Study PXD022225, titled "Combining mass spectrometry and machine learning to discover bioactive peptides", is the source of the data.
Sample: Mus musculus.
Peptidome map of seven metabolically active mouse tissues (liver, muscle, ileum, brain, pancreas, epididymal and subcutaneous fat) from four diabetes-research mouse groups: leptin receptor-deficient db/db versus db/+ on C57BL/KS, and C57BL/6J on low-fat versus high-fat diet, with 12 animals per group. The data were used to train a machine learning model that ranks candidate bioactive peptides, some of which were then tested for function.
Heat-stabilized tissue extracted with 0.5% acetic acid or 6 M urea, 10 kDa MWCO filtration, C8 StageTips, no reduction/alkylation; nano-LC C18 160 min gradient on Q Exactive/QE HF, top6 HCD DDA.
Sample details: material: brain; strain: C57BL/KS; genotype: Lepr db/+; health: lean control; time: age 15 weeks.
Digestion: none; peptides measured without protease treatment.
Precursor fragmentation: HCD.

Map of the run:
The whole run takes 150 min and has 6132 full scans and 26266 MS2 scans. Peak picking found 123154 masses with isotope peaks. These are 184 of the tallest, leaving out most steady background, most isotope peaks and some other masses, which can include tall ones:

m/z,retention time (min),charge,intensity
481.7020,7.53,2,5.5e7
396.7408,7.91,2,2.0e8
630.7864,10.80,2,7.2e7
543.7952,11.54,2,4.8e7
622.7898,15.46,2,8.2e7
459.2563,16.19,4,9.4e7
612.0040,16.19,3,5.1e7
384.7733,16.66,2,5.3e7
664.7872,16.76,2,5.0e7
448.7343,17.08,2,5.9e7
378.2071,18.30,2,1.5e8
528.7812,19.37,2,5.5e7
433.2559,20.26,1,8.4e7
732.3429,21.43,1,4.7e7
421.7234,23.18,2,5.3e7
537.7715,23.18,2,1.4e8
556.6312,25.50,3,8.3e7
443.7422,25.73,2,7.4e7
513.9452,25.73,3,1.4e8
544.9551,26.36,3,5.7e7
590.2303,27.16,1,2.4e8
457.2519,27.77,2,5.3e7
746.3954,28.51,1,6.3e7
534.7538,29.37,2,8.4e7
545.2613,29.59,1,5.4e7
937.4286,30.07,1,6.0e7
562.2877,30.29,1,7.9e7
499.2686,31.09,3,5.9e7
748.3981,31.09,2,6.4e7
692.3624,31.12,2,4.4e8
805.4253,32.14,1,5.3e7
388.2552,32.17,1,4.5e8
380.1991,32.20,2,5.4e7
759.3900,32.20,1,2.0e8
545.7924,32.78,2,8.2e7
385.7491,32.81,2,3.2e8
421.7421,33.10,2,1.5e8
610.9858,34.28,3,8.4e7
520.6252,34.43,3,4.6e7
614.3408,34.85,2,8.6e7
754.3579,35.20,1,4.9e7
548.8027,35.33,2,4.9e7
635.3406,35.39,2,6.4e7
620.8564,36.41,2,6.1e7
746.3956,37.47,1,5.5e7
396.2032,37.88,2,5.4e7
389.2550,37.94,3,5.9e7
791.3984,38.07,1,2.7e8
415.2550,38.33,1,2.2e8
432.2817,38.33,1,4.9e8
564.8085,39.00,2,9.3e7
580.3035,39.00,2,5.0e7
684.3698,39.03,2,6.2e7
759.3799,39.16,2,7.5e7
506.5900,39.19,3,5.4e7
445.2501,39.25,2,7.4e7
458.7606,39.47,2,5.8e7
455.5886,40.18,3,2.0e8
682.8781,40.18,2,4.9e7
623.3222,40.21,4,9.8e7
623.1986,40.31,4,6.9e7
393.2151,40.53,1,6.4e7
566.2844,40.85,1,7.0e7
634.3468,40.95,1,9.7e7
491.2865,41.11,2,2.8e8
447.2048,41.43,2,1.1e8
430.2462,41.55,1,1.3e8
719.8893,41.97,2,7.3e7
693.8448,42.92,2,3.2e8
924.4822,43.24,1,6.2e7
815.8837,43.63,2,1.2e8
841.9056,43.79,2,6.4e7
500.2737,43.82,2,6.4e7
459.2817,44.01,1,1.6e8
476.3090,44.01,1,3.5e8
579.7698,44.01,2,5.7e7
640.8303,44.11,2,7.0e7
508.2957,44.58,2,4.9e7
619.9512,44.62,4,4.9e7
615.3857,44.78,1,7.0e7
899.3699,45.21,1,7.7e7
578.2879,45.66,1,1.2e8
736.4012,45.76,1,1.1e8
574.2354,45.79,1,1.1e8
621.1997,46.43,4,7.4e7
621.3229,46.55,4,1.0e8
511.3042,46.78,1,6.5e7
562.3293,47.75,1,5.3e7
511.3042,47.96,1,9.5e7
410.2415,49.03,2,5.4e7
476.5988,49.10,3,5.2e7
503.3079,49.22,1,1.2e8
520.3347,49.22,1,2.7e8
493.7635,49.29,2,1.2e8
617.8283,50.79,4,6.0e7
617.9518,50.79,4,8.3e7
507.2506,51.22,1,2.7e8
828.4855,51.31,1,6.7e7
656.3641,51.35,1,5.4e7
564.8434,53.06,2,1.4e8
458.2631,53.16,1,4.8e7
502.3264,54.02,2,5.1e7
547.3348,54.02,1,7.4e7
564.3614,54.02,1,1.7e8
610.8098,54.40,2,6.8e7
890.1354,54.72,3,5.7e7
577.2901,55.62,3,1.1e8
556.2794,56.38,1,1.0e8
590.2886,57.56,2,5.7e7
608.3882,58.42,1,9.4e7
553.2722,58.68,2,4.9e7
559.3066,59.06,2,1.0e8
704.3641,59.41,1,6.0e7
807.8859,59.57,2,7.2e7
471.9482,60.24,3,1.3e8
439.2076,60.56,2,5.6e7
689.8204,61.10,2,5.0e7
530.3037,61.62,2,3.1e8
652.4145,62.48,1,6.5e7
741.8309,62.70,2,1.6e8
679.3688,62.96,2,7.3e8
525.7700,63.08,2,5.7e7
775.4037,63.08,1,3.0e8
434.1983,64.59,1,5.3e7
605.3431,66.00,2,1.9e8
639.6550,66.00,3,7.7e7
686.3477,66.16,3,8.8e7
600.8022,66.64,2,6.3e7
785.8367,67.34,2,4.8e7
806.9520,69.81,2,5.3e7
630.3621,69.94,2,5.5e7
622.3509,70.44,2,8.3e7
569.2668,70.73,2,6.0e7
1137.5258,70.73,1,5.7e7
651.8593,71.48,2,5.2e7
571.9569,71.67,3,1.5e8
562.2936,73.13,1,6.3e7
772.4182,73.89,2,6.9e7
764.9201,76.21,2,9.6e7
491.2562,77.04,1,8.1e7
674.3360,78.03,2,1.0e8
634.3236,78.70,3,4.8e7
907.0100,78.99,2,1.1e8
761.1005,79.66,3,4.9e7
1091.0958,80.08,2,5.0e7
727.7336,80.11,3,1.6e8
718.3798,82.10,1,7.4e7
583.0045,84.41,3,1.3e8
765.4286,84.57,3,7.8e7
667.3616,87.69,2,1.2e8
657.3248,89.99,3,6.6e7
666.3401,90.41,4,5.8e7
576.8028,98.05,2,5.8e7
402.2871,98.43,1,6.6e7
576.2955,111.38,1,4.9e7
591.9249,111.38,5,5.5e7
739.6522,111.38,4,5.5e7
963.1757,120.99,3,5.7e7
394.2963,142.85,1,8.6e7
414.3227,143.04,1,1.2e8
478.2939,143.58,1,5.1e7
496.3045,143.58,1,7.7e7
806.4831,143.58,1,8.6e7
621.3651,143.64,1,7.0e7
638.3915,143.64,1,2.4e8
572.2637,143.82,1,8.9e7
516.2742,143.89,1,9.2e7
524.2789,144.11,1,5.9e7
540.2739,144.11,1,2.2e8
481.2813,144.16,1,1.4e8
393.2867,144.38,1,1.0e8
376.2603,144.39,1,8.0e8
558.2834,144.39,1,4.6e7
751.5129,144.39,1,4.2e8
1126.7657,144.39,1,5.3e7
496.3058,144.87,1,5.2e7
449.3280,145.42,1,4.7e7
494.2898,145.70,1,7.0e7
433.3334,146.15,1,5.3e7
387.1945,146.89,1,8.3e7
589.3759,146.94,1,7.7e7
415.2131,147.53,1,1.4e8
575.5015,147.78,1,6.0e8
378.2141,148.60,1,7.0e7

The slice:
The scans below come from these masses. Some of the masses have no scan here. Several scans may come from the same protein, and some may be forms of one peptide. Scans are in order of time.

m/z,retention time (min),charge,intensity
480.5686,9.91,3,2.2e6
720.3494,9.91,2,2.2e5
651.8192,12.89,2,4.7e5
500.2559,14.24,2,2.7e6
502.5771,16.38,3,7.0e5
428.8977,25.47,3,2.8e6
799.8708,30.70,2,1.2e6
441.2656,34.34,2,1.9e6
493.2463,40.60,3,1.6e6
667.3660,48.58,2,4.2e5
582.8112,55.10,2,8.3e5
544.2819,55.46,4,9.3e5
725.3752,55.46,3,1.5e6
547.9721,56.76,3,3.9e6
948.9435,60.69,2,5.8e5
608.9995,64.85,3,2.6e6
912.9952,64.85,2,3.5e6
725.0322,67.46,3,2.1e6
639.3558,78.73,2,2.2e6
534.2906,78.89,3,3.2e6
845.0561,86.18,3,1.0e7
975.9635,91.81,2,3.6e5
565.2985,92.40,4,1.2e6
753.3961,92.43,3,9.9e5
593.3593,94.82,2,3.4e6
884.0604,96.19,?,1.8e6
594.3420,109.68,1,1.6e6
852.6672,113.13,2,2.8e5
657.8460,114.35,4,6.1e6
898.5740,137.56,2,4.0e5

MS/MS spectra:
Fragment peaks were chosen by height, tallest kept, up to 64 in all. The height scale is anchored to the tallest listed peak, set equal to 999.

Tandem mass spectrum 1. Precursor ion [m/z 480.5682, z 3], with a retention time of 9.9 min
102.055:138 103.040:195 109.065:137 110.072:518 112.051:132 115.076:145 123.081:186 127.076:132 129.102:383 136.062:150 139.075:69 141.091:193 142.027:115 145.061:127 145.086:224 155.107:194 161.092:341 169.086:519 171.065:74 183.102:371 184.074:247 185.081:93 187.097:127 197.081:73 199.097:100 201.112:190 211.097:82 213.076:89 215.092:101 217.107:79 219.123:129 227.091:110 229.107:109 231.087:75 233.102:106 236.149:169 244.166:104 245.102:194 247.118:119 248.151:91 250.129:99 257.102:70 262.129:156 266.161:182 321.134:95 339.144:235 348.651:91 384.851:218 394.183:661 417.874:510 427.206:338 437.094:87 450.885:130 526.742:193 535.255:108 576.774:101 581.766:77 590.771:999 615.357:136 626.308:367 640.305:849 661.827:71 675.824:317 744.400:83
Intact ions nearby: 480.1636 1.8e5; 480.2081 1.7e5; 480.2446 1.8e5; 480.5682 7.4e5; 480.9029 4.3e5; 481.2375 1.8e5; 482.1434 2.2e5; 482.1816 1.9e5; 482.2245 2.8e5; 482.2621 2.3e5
Likeliest peptide: HKDGEEEARQVAA (0.98)
Protein: Neuroendocrine convertase 2 (Pcsk2, P21661)
Marked peaks: 590.771 b10^2; 640.305 b11^2; 110.072 Imm-H; 161.092 y2; 675.824 b12^2; 526.742 b9^2; 266.161 b2; 102.055 Imm-E; 615.357 y6; 248.151 b2-18; 348.651 b6^2; 744.400 y7; 211.097 b4-17^2; 581.766 b10-18^2

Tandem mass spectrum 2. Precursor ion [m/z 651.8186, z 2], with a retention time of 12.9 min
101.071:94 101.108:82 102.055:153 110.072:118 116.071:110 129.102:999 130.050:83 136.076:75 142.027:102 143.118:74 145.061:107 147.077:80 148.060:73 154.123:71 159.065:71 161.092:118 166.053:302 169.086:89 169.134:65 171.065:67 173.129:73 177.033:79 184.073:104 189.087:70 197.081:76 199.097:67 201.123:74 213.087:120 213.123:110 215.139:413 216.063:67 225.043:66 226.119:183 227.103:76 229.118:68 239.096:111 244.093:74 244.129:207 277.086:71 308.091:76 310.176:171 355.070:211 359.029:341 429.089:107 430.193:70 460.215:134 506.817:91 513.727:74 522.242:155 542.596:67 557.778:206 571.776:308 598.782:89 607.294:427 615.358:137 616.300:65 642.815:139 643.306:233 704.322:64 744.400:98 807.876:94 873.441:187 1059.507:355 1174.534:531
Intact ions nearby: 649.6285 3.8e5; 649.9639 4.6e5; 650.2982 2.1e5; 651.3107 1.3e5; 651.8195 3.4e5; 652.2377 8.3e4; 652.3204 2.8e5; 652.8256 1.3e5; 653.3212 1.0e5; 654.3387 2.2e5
Relative to scan 1, the neutral mass is about 137.06 Da lighter. The peaks in common include that scan's y2, y6 and y7. Shifted by that mass, divided by the ion's charge: scan 1's b10^2 to 522.242 (b9^2 here), b11^2 to 571.776 (b10^2 here), b12^2 to 607.294 (b11^2 here).
Likeliest peptide: KDGEEEARQVAA (0.99)
Protein: Neuroendocrine convertase 2 (Pcsk2, P21661)
Marked peaks: 1174.534 y11; 607.294 b11^2; 1059.507 y10; 571.776 b10^2; 643.306 precursor-17^2; 244.129 b2; 873.441 y8; 226.119 b2-18; 522.242 b9^2; 102.055 Imm-E; 642.815 precursor-18^2; 615.358 y6; 161.092 y2; 744.400 y7; 101.071 Imm-Q; 598.782 b11-17^2; 101.108 a1; 227.103 b2-17; 513.727 b9-17^2; 430.193 b4

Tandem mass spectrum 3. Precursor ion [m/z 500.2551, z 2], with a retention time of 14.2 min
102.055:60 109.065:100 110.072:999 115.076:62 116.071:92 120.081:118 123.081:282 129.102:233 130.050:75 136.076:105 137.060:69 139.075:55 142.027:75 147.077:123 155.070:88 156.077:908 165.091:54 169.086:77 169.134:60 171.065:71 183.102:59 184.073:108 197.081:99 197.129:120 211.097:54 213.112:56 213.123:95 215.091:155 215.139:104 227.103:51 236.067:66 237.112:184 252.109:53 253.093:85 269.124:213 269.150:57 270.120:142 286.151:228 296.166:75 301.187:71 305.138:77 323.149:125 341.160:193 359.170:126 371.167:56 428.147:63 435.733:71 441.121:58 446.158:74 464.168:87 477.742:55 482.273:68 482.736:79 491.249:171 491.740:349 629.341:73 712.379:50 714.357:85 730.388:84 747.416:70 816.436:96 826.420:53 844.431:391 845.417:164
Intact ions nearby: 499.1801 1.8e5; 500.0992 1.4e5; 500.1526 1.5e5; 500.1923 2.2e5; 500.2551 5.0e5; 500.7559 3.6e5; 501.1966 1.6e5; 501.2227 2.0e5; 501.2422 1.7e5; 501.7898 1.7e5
Likeliest peptide: ERPVFTNH (0.99)
Protein: Neuroendocrine convertase 2 (Pcsk2, P21661)
Marked peaks: 110.072 Imm-H; 156.077 y1; 844.431 b7; 491.740 precursor-17^2; 286.151 b2; 269.124 b2-17; 491.249 precursor-18^2; 270.120 y2; 197.129 int PV; 120.081 Imm-F; 816.436 a7; 253.093 y2-17; 714.357 y6; 730.388 b6; 629.341 b5; 435.733 y7^2; 482.273 b4; 102.055 a1; 169.134 int PV-28; 371.167 y3; 252.109 y2-18; 826.420 b7-18; 712.379 b6-18

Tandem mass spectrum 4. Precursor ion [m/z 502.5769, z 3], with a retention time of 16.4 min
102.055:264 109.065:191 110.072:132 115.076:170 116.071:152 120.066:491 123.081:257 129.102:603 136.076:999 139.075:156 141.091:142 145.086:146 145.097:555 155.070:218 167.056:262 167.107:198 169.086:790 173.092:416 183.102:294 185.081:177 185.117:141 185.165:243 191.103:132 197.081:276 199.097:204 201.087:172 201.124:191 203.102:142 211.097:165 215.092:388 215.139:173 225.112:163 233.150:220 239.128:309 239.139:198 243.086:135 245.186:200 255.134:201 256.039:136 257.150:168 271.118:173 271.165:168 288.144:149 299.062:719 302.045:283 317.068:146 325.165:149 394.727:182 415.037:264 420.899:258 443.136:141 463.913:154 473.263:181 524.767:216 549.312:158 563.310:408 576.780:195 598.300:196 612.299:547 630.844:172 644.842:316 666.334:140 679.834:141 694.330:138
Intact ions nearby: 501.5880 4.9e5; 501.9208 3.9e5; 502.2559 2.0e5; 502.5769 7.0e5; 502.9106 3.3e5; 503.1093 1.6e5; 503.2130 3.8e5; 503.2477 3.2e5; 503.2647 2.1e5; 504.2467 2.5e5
Likeliest peptide: unassigned

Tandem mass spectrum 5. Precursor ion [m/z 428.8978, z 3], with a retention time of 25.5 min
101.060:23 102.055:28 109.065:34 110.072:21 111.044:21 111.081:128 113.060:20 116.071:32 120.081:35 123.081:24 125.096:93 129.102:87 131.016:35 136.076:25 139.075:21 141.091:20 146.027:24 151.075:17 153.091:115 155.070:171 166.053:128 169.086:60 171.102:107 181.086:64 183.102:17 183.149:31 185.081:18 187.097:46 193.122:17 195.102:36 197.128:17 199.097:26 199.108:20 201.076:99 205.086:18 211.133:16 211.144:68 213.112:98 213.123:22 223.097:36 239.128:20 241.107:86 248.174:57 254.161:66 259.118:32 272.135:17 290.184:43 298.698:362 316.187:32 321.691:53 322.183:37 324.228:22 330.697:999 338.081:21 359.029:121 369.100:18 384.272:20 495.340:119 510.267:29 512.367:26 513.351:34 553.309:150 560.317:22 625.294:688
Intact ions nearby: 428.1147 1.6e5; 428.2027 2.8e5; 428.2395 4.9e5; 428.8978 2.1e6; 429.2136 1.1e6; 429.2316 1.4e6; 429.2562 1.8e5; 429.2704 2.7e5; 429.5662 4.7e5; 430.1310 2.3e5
Likeliest peptide: (pyro)-QLERDPRIKM(ox) (0.50)
Protein: Neuroendocrine convertase 2 (Pcsk2, P21661), if the peptide is right
Marked peaks: 330.697 y5^2; 625.294 b5; 298.698 y5-64^2; 166.053 y1; 495.340 int PRIK; 322.183 y5-17^2; 510.267 b4; 102.055 Imm-E; 560.317 b9^2; 197.128 a2

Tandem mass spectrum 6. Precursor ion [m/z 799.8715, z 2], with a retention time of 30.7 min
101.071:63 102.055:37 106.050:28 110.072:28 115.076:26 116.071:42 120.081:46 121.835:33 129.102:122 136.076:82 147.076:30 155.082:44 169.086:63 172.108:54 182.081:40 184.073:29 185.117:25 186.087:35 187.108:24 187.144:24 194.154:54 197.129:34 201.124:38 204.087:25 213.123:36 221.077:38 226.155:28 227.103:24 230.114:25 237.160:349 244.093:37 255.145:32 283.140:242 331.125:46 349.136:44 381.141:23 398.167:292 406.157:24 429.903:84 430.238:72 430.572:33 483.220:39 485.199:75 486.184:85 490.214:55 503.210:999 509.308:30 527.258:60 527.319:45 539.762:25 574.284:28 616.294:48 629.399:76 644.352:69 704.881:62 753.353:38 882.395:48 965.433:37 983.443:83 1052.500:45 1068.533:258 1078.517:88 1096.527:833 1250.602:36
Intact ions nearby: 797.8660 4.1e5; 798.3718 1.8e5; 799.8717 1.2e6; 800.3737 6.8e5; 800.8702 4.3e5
Likeliest peptide: ERGPSPEETLPGQDS (0.99)
Protein: Mitochondrial disaggregase (Clpb, Q60649)
Marked peaks: 503.210 y5; 1096.527 b10; 398.167 int PGQD; 1068.533 a10; 283.140 int PGQ; 1078.517 b10-18; 486.184 y5-17; 983.443 b9; 485.199 y5-18; 101.071 Imm-Q; 527.258 b5; 882.395 b8; 616.294 y6; 331.125 y3-18; 155.082 int GP; 349.136 y3; 483.220 b9-18^2; 221.077 y2; 753.353 b7; 244.093 int QD; 102.055 a1; 965.433 b9-18; 1250.602 b12; 186.087 int GQ; 106.050 y1; 539.762 b10-18^2; 227.103 int PE; 406.157 y4

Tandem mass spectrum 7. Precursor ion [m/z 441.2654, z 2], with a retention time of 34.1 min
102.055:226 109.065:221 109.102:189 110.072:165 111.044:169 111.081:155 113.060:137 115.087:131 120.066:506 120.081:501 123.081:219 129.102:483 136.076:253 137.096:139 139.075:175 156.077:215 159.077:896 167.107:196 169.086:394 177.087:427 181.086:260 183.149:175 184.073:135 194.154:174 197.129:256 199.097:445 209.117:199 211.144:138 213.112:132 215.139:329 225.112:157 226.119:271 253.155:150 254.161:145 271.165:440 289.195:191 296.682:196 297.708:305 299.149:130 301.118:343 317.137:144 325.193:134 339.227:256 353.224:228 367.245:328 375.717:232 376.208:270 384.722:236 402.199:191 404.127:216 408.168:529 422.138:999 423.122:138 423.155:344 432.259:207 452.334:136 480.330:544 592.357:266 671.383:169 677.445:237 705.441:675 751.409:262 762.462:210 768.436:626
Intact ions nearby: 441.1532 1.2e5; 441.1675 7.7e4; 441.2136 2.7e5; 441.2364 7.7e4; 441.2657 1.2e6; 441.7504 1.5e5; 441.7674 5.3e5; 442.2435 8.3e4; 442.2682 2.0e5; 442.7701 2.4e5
Likeliest peptide: LPRIPQGT (0.99)
Protein: Galactose-3-O-sulfotransferase 3 (Gal3st3, P61315)
Marked peaks: 159.077 y2-18; 705.441 b6; 768.436 y7; 480.330 b4; 120.066 y1; 177.087 y2; 367.245 b3; 376.208 y7-17^2; 592.357 int PRIPQ; 751.409 y7-17; 677.445 a6; 384.722 y7^2; 375.717 y7-18^2; 353.224 b6^2; 102.055 y1-18; 762.462 b7; 432.259 precursor-18^2; 402.199 y4; 289.195 b5^2; 183.149 a2; 671.383 y6; 211.144 b2; 452.334 a4

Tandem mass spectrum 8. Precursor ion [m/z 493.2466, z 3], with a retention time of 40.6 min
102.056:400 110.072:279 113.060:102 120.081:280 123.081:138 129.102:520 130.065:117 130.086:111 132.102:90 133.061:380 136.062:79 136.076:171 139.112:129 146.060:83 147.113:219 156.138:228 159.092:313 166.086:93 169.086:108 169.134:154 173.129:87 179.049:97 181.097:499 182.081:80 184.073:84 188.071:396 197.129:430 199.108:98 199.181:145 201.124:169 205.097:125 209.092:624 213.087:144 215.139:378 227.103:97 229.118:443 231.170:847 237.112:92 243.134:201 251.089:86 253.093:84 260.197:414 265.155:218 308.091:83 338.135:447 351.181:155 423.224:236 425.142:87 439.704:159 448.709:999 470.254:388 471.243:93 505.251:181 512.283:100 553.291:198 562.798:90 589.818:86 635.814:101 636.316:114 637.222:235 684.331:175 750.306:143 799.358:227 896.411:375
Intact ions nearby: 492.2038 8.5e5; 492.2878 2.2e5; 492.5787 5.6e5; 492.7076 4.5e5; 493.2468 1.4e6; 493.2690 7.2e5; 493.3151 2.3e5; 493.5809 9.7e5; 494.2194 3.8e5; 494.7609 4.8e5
Likeliest peptide: EPEILPDGDHDLK (0.99)
Protein: Fructose-bisphosphate aldolase A (Aldoa, P05064) (or a close relative)
Marked peaks: 448.709 y8^2; 209.092 b2-18; 129.102 y1-18; 338.135 b3-18; 260.197 y2; 102.056 a1; 896.411 y8; 110.072 Imm-H; 637.222 int PDGDHD; 799.358 y7; 147.113 y1; 505.251 y9^2; 684.331 y6; 439.704 y8-18^2; 130.086 y1-17; 512.283 y4; 199.108 a2; 227.103 b2; 425.142 int DGDH

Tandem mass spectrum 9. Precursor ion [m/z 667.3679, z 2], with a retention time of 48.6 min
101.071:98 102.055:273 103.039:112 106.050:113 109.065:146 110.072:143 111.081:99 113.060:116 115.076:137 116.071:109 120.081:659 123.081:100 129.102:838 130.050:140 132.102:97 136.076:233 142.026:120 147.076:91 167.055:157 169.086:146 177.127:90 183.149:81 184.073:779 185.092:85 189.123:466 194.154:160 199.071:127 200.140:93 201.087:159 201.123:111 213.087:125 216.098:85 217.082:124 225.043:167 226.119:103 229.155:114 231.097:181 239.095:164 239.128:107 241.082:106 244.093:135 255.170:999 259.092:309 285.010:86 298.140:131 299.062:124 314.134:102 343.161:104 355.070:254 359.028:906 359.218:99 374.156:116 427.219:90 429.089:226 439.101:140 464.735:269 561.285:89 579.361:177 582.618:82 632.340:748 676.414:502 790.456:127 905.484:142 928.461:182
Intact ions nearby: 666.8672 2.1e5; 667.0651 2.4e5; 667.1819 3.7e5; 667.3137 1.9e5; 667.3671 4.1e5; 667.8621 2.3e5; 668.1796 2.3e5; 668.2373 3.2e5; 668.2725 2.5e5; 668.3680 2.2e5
Likeliest peptide: ESVLDNPPPRPI (0.90)
Protein: Galactose-3-O-sulfotransferase 3 (Gal3st3, P61315)
Marked peaks: 676.414 y6; 102.055 a1; 579.361 y5; 905.484 y8; 298.140 b3-18; 199.071 b2-18; 790.456 y7; 217.082 b2; 229.155 y2; 132.102 y1

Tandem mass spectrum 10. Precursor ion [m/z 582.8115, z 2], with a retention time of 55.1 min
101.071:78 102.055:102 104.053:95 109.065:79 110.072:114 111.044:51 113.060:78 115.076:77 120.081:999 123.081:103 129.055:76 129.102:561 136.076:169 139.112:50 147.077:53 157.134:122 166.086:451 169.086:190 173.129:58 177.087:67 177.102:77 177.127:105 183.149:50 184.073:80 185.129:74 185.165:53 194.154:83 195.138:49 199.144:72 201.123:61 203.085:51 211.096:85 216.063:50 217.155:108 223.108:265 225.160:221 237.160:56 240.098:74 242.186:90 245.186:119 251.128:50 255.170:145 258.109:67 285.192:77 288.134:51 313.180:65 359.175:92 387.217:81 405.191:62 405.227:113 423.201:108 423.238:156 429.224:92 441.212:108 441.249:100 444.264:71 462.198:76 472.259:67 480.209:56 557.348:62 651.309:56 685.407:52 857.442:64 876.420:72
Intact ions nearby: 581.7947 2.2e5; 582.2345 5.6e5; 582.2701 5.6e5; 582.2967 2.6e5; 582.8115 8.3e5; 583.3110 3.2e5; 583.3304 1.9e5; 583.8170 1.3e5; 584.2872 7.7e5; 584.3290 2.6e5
Likeliest peptide: IKMALQQEGF (0.99)
Protein: Neuroendocrine convertase 2 (Pcsk2, P21661)
Marked peaks: 120.081 Imm-F; 166.086 y1; 223.108 y2; 225.160 b2-17; 102.055 Imm-E; 441.249 int ALQQ; 104.053 Imm-M; 242.186 b2; 101.071 Imm-Q; 462.198 y4-18; 444.264 b4; 557.348 b5; 480.209 y4; 685.407 b6

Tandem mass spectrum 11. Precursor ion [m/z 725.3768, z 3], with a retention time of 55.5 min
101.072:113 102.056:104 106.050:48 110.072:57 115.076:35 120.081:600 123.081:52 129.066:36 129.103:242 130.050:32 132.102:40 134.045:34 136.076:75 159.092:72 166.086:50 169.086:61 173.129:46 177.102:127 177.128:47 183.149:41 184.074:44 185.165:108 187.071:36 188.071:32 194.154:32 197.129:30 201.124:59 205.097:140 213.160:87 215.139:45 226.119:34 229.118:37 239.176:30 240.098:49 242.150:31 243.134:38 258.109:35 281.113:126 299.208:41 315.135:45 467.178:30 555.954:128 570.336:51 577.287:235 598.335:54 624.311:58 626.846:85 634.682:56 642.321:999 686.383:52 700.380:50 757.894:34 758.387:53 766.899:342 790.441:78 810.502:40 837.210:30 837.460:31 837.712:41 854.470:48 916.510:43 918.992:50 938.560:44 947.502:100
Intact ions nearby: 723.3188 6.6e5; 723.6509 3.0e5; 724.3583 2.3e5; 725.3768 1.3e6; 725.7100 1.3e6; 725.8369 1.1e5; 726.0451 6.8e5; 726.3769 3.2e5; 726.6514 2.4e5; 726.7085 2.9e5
Likeliest peptide: QLERDPRIKMALQQEGFD (0.90)
Protein: Neuroendocrine convertase 2 (Pcsk2, P21661)
Marked peaks: 642.321 b5; 120.081 Imm-F; 766.899 y13^2; 205.097 int GF; 177.102 int GF-28; 281.113 y2; 101.072 a1; 102.056 Imm-E; 947.502 b16^2; 790.441 b13^2; 624.311 b5-18; 758.387 y13-17^2; 918.992 b15^2; 240.098 int QE-18; 854.470 b14^2; 215.139 int LE-28; 243.134 int LE; 187.071 int EG; 258.109 int QE; 134.045 y1; 757.894 y13-18^2; 242.150 b2; 467.178 y4

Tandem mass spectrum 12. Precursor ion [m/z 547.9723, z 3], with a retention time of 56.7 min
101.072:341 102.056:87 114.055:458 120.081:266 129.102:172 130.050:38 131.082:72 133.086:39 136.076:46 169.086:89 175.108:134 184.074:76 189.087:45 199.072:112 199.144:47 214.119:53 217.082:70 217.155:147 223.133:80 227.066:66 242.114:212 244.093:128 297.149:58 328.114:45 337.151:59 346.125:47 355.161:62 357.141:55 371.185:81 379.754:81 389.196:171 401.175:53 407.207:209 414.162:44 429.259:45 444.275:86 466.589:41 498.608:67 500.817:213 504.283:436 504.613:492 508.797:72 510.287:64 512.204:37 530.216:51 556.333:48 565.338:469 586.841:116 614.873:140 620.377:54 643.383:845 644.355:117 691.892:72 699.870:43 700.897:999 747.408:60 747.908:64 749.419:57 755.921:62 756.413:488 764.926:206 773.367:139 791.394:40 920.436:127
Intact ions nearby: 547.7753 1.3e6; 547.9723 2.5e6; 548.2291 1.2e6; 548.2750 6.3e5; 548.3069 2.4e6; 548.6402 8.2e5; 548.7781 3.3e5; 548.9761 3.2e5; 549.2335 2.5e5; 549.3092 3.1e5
Likeliest peptide: (ac)-AQDGVELEKSVRRL (0.99)
Protein: Shiftless antiviral inhibitor of ribosomal frameshifting protein homolog (Shfl, Q8CAK3)
Marked peaks: 700.897 y12^2; 643.383 y11^2; 756.413 y13-17^2; 565.338 y9^2; 114.055 b1; 101.072 Imm-Q; 500.817 y8^2; 242.114 b2; 764.926 y13^2; 614.873 y10^2; 244.093 int QD; 102.056 Imm-E; 444.275 y7^2; 379.754 y6^2; 691.892 y12-18^2; 510.287 y13^3; 755.921 y13-18^2; 357.141 b3; 214.119 a2; 556.333 y9-18^2; 429.259 y11^3; 414.162 b4

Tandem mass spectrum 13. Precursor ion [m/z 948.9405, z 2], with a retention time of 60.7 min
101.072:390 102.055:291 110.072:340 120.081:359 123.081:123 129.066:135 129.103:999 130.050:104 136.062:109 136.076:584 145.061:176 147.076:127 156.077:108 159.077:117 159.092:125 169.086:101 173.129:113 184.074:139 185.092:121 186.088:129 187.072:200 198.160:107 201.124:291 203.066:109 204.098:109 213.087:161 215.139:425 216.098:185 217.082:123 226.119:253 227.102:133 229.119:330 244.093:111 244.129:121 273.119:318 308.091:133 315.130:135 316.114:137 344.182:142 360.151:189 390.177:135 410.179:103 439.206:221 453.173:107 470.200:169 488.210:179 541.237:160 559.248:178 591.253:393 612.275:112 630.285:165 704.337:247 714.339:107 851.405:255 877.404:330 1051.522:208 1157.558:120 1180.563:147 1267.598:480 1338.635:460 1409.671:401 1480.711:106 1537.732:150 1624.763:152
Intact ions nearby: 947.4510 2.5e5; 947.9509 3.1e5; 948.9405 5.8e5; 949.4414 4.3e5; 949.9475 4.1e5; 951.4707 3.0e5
Likeliest peptide: SGQSGAAASESLFISNHAY (0.99)
Protein: Fructose-bisphosphate aldolase A (Aldoa, P05064)
Marked peaks: 136.076 Imm-Y; 1267.598 y11; 1338.635 y12; 1409.671 y13; 591.253 y5; 101.072 Imm-Q; 120.081 Imm-F; 110.072 Imm-H; 273.119 b3; 102.055 Imm-E; 201.124 int SL; 851.405 y7; 704.337 y6; 1051.522 y9; 360.151 b4; 216.098 int QS; 488.210 b6; 559.248 b7; 145.061 b2; 470.200 b6-18; 630.285 b8; 541.237 b7-18; 1624.763 y16; 1537.732 y15; 1180.563 y10; 129.066 int GA; 390.177 y3; 186.088 int GQ; 217.082 int SE; 159.077 int AS; 173.129 int SL-28; 612.275 b8-18; 1480.711 y14; 410.179 int SNHA

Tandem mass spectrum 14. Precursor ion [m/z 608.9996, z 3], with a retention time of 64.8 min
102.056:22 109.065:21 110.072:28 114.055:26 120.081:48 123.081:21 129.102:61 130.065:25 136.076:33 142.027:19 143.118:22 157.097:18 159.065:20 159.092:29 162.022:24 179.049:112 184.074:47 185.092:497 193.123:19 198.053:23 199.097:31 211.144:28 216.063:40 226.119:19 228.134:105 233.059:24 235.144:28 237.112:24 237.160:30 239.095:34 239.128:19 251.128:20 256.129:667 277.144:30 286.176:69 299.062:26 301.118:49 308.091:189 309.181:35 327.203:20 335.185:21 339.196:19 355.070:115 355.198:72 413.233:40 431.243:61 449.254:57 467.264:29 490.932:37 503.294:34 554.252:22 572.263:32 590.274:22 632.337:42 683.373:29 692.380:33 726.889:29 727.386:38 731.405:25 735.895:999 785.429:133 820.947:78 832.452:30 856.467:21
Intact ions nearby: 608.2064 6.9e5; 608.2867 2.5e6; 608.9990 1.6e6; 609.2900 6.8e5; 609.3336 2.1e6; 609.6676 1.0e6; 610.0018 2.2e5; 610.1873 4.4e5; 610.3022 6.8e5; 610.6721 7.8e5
Likeliest peptide: (ac)-AAAVPQRAWTVEQLRS (0.99)
Protein: Peptidyl-prolyl cis-trans isomerase FKBP3 (Fkbp3, Q62446)
Marked peaks: 735.895 y12^2; 256.129 b3; 185.092 b2; 785.429 y13^2; 228.134 a3; 820.947 y14^2; 355.198 b4; 632.337 y5; 727.386 y12-17^2; 503.294 y4; 832.452 y7; 726.889 y12-18^2; 159.092 Imm-W; 114.055 b1; 731.405 y6; 102.056 Imm-E; 856.467 y15^2; 327.203 a4; 226.119 int PQ; 157.097 a2

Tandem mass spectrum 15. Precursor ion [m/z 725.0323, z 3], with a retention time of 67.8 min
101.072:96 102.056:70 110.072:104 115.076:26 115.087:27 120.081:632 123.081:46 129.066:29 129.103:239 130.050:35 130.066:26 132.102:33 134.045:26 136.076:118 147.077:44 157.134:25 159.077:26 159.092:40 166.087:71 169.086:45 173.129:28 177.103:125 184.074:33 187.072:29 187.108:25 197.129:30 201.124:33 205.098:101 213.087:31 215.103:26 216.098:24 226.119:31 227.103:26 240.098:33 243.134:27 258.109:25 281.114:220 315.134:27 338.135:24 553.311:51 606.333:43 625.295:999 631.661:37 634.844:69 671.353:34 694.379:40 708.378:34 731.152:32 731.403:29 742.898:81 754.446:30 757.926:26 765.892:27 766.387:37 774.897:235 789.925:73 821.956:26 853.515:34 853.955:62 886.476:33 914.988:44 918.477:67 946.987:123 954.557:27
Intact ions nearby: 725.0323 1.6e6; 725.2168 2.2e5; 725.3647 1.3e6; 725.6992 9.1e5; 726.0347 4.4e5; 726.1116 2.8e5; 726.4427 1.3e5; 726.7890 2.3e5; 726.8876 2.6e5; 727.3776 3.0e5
Compared with scan 11, the neutral mass is about 1.03 Da lighter. Shared peaks include that scan's y1 and y2. Moved by the same mass, divided by the ion's charge: that scan's b13^2 to 789.925, b14^2 to 853.955, b15^2 to 918.477, b16^2 to 946.987.
Likeliest peptide: (pyro)-QLERDPRIKM(ox)ALQQEGFD (0.90)
Protein: Neuroendocrine convertase 2 (Pcsk2, P21661)
Marked peaks: 625.295 b5; 120.081 Imm-F; 774.897 y13^2; 281.114 y2; 177.103 int GF-28; 946.987 b16^2; 205.098 int GF; 101.072 Imm-Q; 742.898 y13-64^2; 789.925 b13^2; 102.056 Imm-E; 918.477 b15^2; 853.955 b14^2; 766.387 y13-17^2; 240.098 int QE-18; 213.087 int DP; 197.129 a2; 187.072 int EG; 243.134 int LE; 765.892 y13-18^2; 159.077 int EG-28; 134.045 y1; 258.109 int QE; 338.135 y3

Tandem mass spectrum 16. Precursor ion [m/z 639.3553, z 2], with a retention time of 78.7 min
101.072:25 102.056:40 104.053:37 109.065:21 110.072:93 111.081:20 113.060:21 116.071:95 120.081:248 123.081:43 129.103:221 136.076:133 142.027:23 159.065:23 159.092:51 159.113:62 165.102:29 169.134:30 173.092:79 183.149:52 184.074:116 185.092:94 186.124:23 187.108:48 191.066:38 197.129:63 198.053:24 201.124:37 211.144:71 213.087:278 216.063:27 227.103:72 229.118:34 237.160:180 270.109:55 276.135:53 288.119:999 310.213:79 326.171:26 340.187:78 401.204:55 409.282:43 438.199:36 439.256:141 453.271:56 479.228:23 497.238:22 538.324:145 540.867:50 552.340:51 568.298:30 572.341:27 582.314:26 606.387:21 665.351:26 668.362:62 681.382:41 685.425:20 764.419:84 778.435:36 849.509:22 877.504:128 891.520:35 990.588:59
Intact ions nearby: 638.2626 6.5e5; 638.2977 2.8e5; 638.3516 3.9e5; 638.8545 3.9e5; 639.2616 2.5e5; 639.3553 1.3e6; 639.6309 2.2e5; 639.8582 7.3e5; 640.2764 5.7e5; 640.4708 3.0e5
Likeliest peptide: VPIVEPEILPDG (0.99)
Protein: Fructose-bisphosphate aldolase A (Aldoa, P05064) (or a close relative)
Marked peaks: 288.119 y3; 538.324 b5; 439.256 int PIVE; 877.504 b8; 764.419 b7; 310.213 b3; 340.187 int PEI; 197.129 b2; 990.588 b9; 453.271 int PEIL; 401.204 y4; 270.109 y3-18; 409.282 b4; 102.056 Imm-E; 191.066 y2; 169.134 a2; 326.171 int VEP; 665.351 int PIVEPE; 849.509 a8

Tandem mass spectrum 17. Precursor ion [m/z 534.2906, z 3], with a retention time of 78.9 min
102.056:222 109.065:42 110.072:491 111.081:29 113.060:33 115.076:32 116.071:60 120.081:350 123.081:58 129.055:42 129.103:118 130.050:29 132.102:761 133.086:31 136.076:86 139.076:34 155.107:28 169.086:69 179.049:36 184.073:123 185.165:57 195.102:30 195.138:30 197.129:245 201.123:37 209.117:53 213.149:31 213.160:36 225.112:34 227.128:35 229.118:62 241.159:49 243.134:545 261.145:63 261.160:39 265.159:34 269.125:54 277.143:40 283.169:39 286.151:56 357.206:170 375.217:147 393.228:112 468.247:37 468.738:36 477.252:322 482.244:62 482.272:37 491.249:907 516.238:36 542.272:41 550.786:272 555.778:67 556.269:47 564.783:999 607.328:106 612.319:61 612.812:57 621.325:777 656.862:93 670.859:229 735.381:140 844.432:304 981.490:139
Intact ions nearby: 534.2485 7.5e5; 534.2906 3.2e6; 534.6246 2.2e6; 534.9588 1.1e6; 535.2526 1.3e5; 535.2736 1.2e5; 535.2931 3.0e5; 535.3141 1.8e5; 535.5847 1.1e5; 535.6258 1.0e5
Against scan 3, the neutral mass is about 601.35 Da heavier. The peaks in common include that scan's b2, b4 and b7.
Likeliest peptide: ERPVFTNHFLVEL (0.99)
Protein: Neuroendocrine convertase 2 (Pcsk2, P21661)
Marked peaks: 564.783 b9^2; 491.249 b8^2; 621.325 b10^2; 132.102 y1; 243.134 y2-18; 110.072 Imm-H; 120.081 Imm-F; 844.432 b7; 197.129 int PV; 670.859 b11^2; 102.056 a1; 735.381 b12^2; 981.490 b8; 555.778 b9-18^2; 261.145 y2; 482.244 b8-18^2; 229.118 int VE; 612.319 b5-17; 185.165 int LV-28; 612.812 b10-17^2; 286.151 b2; 269.125 b2-17; 556.269 b9-17^2; 261.160 int FL; 482.272 b4; 201.123 int VE-28; 213.160 int LV

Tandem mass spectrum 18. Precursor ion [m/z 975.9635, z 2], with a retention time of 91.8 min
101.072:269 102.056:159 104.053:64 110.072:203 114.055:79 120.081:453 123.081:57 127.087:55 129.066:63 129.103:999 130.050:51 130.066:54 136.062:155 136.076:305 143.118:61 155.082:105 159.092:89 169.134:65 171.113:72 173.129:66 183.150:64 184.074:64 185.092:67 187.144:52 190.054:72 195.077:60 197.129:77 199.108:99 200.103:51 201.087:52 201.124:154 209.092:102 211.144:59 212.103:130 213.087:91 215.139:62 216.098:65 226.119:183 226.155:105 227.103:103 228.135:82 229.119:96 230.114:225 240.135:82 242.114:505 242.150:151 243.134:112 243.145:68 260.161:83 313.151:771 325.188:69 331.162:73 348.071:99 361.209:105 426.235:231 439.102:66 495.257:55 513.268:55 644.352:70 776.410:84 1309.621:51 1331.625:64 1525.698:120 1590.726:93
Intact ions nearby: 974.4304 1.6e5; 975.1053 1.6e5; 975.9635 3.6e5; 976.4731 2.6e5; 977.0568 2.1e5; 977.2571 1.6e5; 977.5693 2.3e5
Likeliest peptide: (ac)-AQALSEEEFQRMQTQL (0.90)
Protein: GRIP1-associated protein 1 (Gripap1, Q8VD04)
Marked peaks: 313.151 b3; 242.114 b2; 120.081 Imm-F; 101.072 Imm-Q; 426.235 b4; 102.056 Imm-E; 242.150 y2-18; 1525.698 y12; 243.134 y2-17; 361.209 y3; 1590.726 b13; 776.410 y6; 260.161 y2; 114.055 b1; 104.053 Imm-M; 1331.625 b11; 513.268 b5; 495.257 b5-18; 1309.621 y10

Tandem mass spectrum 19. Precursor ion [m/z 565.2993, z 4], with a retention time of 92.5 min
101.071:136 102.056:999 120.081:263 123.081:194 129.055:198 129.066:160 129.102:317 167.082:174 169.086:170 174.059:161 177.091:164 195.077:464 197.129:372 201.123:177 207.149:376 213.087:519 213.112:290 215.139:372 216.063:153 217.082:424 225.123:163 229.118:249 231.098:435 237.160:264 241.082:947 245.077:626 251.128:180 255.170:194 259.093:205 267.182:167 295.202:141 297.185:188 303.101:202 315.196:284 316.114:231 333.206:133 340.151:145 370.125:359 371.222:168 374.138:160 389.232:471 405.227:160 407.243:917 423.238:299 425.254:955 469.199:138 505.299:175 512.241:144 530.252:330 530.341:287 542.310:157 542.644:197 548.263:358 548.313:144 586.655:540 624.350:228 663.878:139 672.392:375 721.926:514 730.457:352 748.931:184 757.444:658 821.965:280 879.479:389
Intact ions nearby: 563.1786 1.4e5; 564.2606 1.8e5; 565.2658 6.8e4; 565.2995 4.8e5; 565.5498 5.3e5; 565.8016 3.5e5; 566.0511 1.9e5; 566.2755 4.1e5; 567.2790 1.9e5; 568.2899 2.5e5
Likeliest peptide: EEELDEAVERSLQSILRKN (0.99)
Protein: Neuroendocrine convertase 2 (Pcsk2, P21661)
Marked peaks: 102.056 a1; 241.082 b2-18; 757.444 y13^2; 586.655 y15^3; 721.926 y12^2; 231.098 a2; 879.479 y15^2; 672.392 y11^2; 370.125 b3-18; 730.457 y6; 530.341 y4; 821.965 y14^2; 316.114 int DEA; 624.350 y16^3; 259.093 b2; 748.931 y13-17^2; 505.299 y13^3; 548.313 y14^3; 663.878 y11-17^2; 101.071 Imm-Q

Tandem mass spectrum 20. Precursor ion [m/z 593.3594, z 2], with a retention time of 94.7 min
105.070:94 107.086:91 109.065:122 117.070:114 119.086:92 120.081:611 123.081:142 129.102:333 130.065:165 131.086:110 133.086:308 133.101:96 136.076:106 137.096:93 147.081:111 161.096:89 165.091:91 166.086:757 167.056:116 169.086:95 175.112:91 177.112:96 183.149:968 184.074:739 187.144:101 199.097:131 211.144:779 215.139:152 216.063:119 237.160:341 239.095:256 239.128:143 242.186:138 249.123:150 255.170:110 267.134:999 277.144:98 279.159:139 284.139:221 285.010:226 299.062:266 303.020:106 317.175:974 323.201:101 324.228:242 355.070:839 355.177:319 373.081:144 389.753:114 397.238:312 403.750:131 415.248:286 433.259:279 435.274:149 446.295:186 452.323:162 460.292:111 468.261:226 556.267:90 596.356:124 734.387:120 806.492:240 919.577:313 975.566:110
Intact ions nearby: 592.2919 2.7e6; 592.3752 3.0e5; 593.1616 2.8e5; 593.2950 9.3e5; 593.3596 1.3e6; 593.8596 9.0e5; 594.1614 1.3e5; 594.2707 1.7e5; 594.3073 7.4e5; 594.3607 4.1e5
Likeliest peptide: PLLKPWALTF (0.99)
Protein: Fructose-bisphosphate aldolase A (Aldoa, P05064)
Marked peaks: 267.134 y2; 183.149 a2; 211.144 b2; 166.086 y1; 120.081 Imm-F; 355.177 int PWA; 919.577 b8; 324.228 b3; 806.492 b7; 468.261 int PWAL; 452.323 b4; 249.123 y2-18; 403.750 b7^2; 734.387 y6; 460.292 b8^2; 975.566 y8

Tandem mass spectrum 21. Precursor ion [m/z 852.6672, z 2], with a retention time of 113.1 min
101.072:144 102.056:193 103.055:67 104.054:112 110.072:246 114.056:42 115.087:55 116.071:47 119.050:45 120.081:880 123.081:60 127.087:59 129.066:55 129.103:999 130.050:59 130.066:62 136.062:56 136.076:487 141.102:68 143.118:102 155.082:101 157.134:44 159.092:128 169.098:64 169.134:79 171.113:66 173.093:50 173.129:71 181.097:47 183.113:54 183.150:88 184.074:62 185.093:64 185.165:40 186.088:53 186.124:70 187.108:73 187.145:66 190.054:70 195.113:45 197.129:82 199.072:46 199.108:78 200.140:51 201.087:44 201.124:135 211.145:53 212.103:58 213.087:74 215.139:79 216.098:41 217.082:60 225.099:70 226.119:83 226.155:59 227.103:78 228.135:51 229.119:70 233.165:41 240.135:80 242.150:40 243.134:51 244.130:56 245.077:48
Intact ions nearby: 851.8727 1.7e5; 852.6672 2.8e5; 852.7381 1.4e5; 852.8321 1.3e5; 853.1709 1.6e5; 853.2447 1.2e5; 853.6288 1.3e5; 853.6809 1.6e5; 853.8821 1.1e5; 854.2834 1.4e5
Likeliest peptide: unidentified

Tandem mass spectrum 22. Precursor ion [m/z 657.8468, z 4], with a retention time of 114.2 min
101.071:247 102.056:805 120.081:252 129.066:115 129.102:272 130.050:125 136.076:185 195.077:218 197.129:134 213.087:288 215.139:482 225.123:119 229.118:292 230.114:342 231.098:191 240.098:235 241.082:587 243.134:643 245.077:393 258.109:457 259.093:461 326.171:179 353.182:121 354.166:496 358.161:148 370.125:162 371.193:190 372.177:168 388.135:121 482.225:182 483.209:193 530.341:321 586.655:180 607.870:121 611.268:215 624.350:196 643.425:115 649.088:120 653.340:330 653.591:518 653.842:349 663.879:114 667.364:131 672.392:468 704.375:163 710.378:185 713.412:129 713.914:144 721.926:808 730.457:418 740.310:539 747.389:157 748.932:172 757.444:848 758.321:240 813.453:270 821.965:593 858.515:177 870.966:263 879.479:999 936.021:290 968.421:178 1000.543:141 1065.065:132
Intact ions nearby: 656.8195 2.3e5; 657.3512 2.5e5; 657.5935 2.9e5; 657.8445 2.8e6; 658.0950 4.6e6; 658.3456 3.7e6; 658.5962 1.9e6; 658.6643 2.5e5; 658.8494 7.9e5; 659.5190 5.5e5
Compared with scan 19, this peptide measures about 370.19 Da heavier. The peaks in common include that scan's y6, y11^2, y12^2, y13^2, y14^2, y15^2, y15^3 and y16^3.
Likeliest peptide: QELEEELDEAVERSLQSILRKN (0.99)
Protein: Neuroendocrine convertase 2 (Pcsk2, P21661)
Marked peaks: 879.479 y15^2; 757.444 y13^2; 721.926 y12^2; 102.056 Imm-E; 243.134 int EL; 821.965 y14^2; 241.082 b2-17; 740.310 b6-18; 653.591 precursor-17^4; 354.166 b3-17; 215.139 int EL-28; 672.392 y11^2; 259.093 int EE; 258.109 b2; 730.457 y6; 245.077 int DE; 653.842 precursor-17^4 iso1; 230.114 a2; 653.340 precursor-18^4; 530.341 y4; 229.118 int LD; 936.021 y16^2; 813.453 y14-17^2; 870.966 y15-17^2; 101.071 a1; 758.321 b6; 240.098 b2-18; 611.268 b5-18; 624.350 y16^3; 483.209 b4-17; 231.098 int EE-28; 371.193 b3; 710.378 y18^3; 482.225 b4-18; 586.655 y15^3; 968.421 b8-18; 858.515 y7; 748.932 y13-17^2; 372.177 int ELE; 370.125 int EEE-18; 358.161 int ELD; 713.914 y12-17^2 iso1; 1000.543 y17^2; 1065.065 y18^2; 667.364 y17^3; 713.412 y12-17^2; 353.182 b3-18; 607.870 y10^2; 388.135 int EEE; 225.123 int EL-18; 643.425 y5; 663.879 y11-17^2

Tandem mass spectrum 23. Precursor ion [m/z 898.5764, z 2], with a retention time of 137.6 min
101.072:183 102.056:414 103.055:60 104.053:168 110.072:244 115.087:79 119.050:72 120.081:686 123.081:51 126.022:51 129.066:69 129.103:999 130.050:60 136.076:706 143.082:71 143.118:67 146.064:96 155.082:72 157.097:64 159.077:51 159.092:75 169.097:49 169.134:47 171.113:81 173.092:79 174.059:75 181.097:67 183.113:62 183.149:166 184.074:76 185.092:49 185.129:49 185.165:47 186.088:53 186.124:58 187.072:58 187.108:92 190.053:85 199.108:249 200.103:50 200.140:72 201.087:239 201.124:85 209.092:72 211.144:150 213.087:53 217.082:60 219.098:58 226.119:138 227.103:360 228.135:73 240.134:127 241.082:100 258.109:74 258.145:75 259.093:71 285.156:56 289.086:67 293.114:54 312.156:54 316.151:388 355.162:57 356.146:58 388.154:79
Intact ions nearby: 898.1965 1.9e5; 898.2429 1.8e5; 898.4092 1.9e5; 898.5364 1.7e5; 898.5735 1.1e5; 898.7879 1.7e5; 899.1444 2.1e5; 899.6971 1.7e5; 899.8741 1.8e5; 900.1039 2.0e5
Likeliest peptide: unassigned

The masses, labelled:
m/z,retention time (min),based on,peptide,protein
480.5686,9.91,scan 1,HKDGEEEARQVAA,Pcsk2
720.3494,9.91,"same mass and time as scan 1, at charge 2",HKDGEEEARQVAA,Pcsk2
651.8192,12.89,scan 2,KDGEEEARQVAA,Pcsk2
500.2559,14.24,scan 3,ERPVFTNH,Pcsk2
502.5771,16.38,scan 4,unlabelled,-
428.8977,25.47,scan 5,(pyro)-QLERDPRIKM(ox) (only a guess),"Pcsk2, if the peptide is right"
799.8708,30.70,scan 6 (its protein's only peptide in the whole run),ERGPSPEETLPGQDS,Clpb (rests on one peptide)
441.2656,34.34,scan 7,LPRIPQGT,Gal3st3
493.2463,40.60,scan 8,EPEILPDGDHDLK,Aldoa (or a close relative)
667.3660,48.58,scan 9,ESVLDNPPPRPI,Gal3st3
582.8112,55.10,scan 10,IKMALQQEGF,Pcsk2
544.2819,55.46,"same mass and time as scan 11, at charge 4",QLERDPRIKMALQQEGFD,Pcsk2
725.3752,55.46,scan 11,QLERDPRIKMALQQEGFD,Pcsk2
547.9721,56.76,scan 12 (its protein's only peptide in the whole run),(ac)-AQDGVELEKSVRRL,Shfl (rests on one peptide)
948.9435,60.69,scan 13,SGQSGAAASESLFISNHAY,Aldoa
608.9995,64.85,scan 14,(ac)-AAAVPQRAWTVEQLRS,Fkbp3
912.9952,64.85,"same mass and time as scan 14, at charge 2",(ac)-AAAVPQRAWTVEQLRS,Fkbp3
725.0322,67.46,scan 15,(pyro)-QLERDPRIKM(ox)ALQQEGFD,Pcsk2
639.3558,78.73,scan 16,VPIVEPEILPDG,Aldoa (or a close relative)
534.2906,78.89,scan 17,ERPVFTNHFLVEL,Pcsk2
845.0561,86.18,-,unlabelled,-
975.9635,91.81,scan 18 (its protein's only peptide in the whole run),(ac)-AQALSEEEFQRMQTQL,Gripap1 (rests on one peptide)
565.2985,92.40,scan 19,EEELDEAVERSLQSILRKN,Pcsk2
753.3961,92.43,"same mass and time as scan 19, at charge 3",EEELDEAVERSLQSILRKN,Pcsk2
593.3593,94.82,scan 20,PLLKPWALTF,Aldoa
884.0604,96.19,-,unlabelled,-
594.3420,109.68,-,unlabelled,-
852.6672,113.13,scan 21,unlabelled,-
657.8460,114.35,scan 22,QELEEELDEAVERSLQSILRKN,Pcsk2
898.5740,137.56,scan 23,unlabelled,-

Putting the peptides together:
- Scans 1, 2, 3, 10, 11, 15, 17, 19 and 22: 8 peptides of Neuroendocrine convertase 2 (Pcsk2, P21661). These scans cover residues 25-50, 87-104 and 616-637 of its 637 residues. Scan 5 may belong here too.
- Scans 7 and 9: 2 peptides of Galactose-3-O-sulfotransferase 3 (Gal3st3, P61315). These scans cover residues 410-421 and 424-431 of its 431 residues.
- Scans 8, 13, 16 and 20: 4 peptides of Fructose-bisphosphate aldolase A (Aldoa, P05064). These scans cover residues 184-200, 291-300 and 346-364 of its 364 residues. 2 of the peptides could also come from a close relative.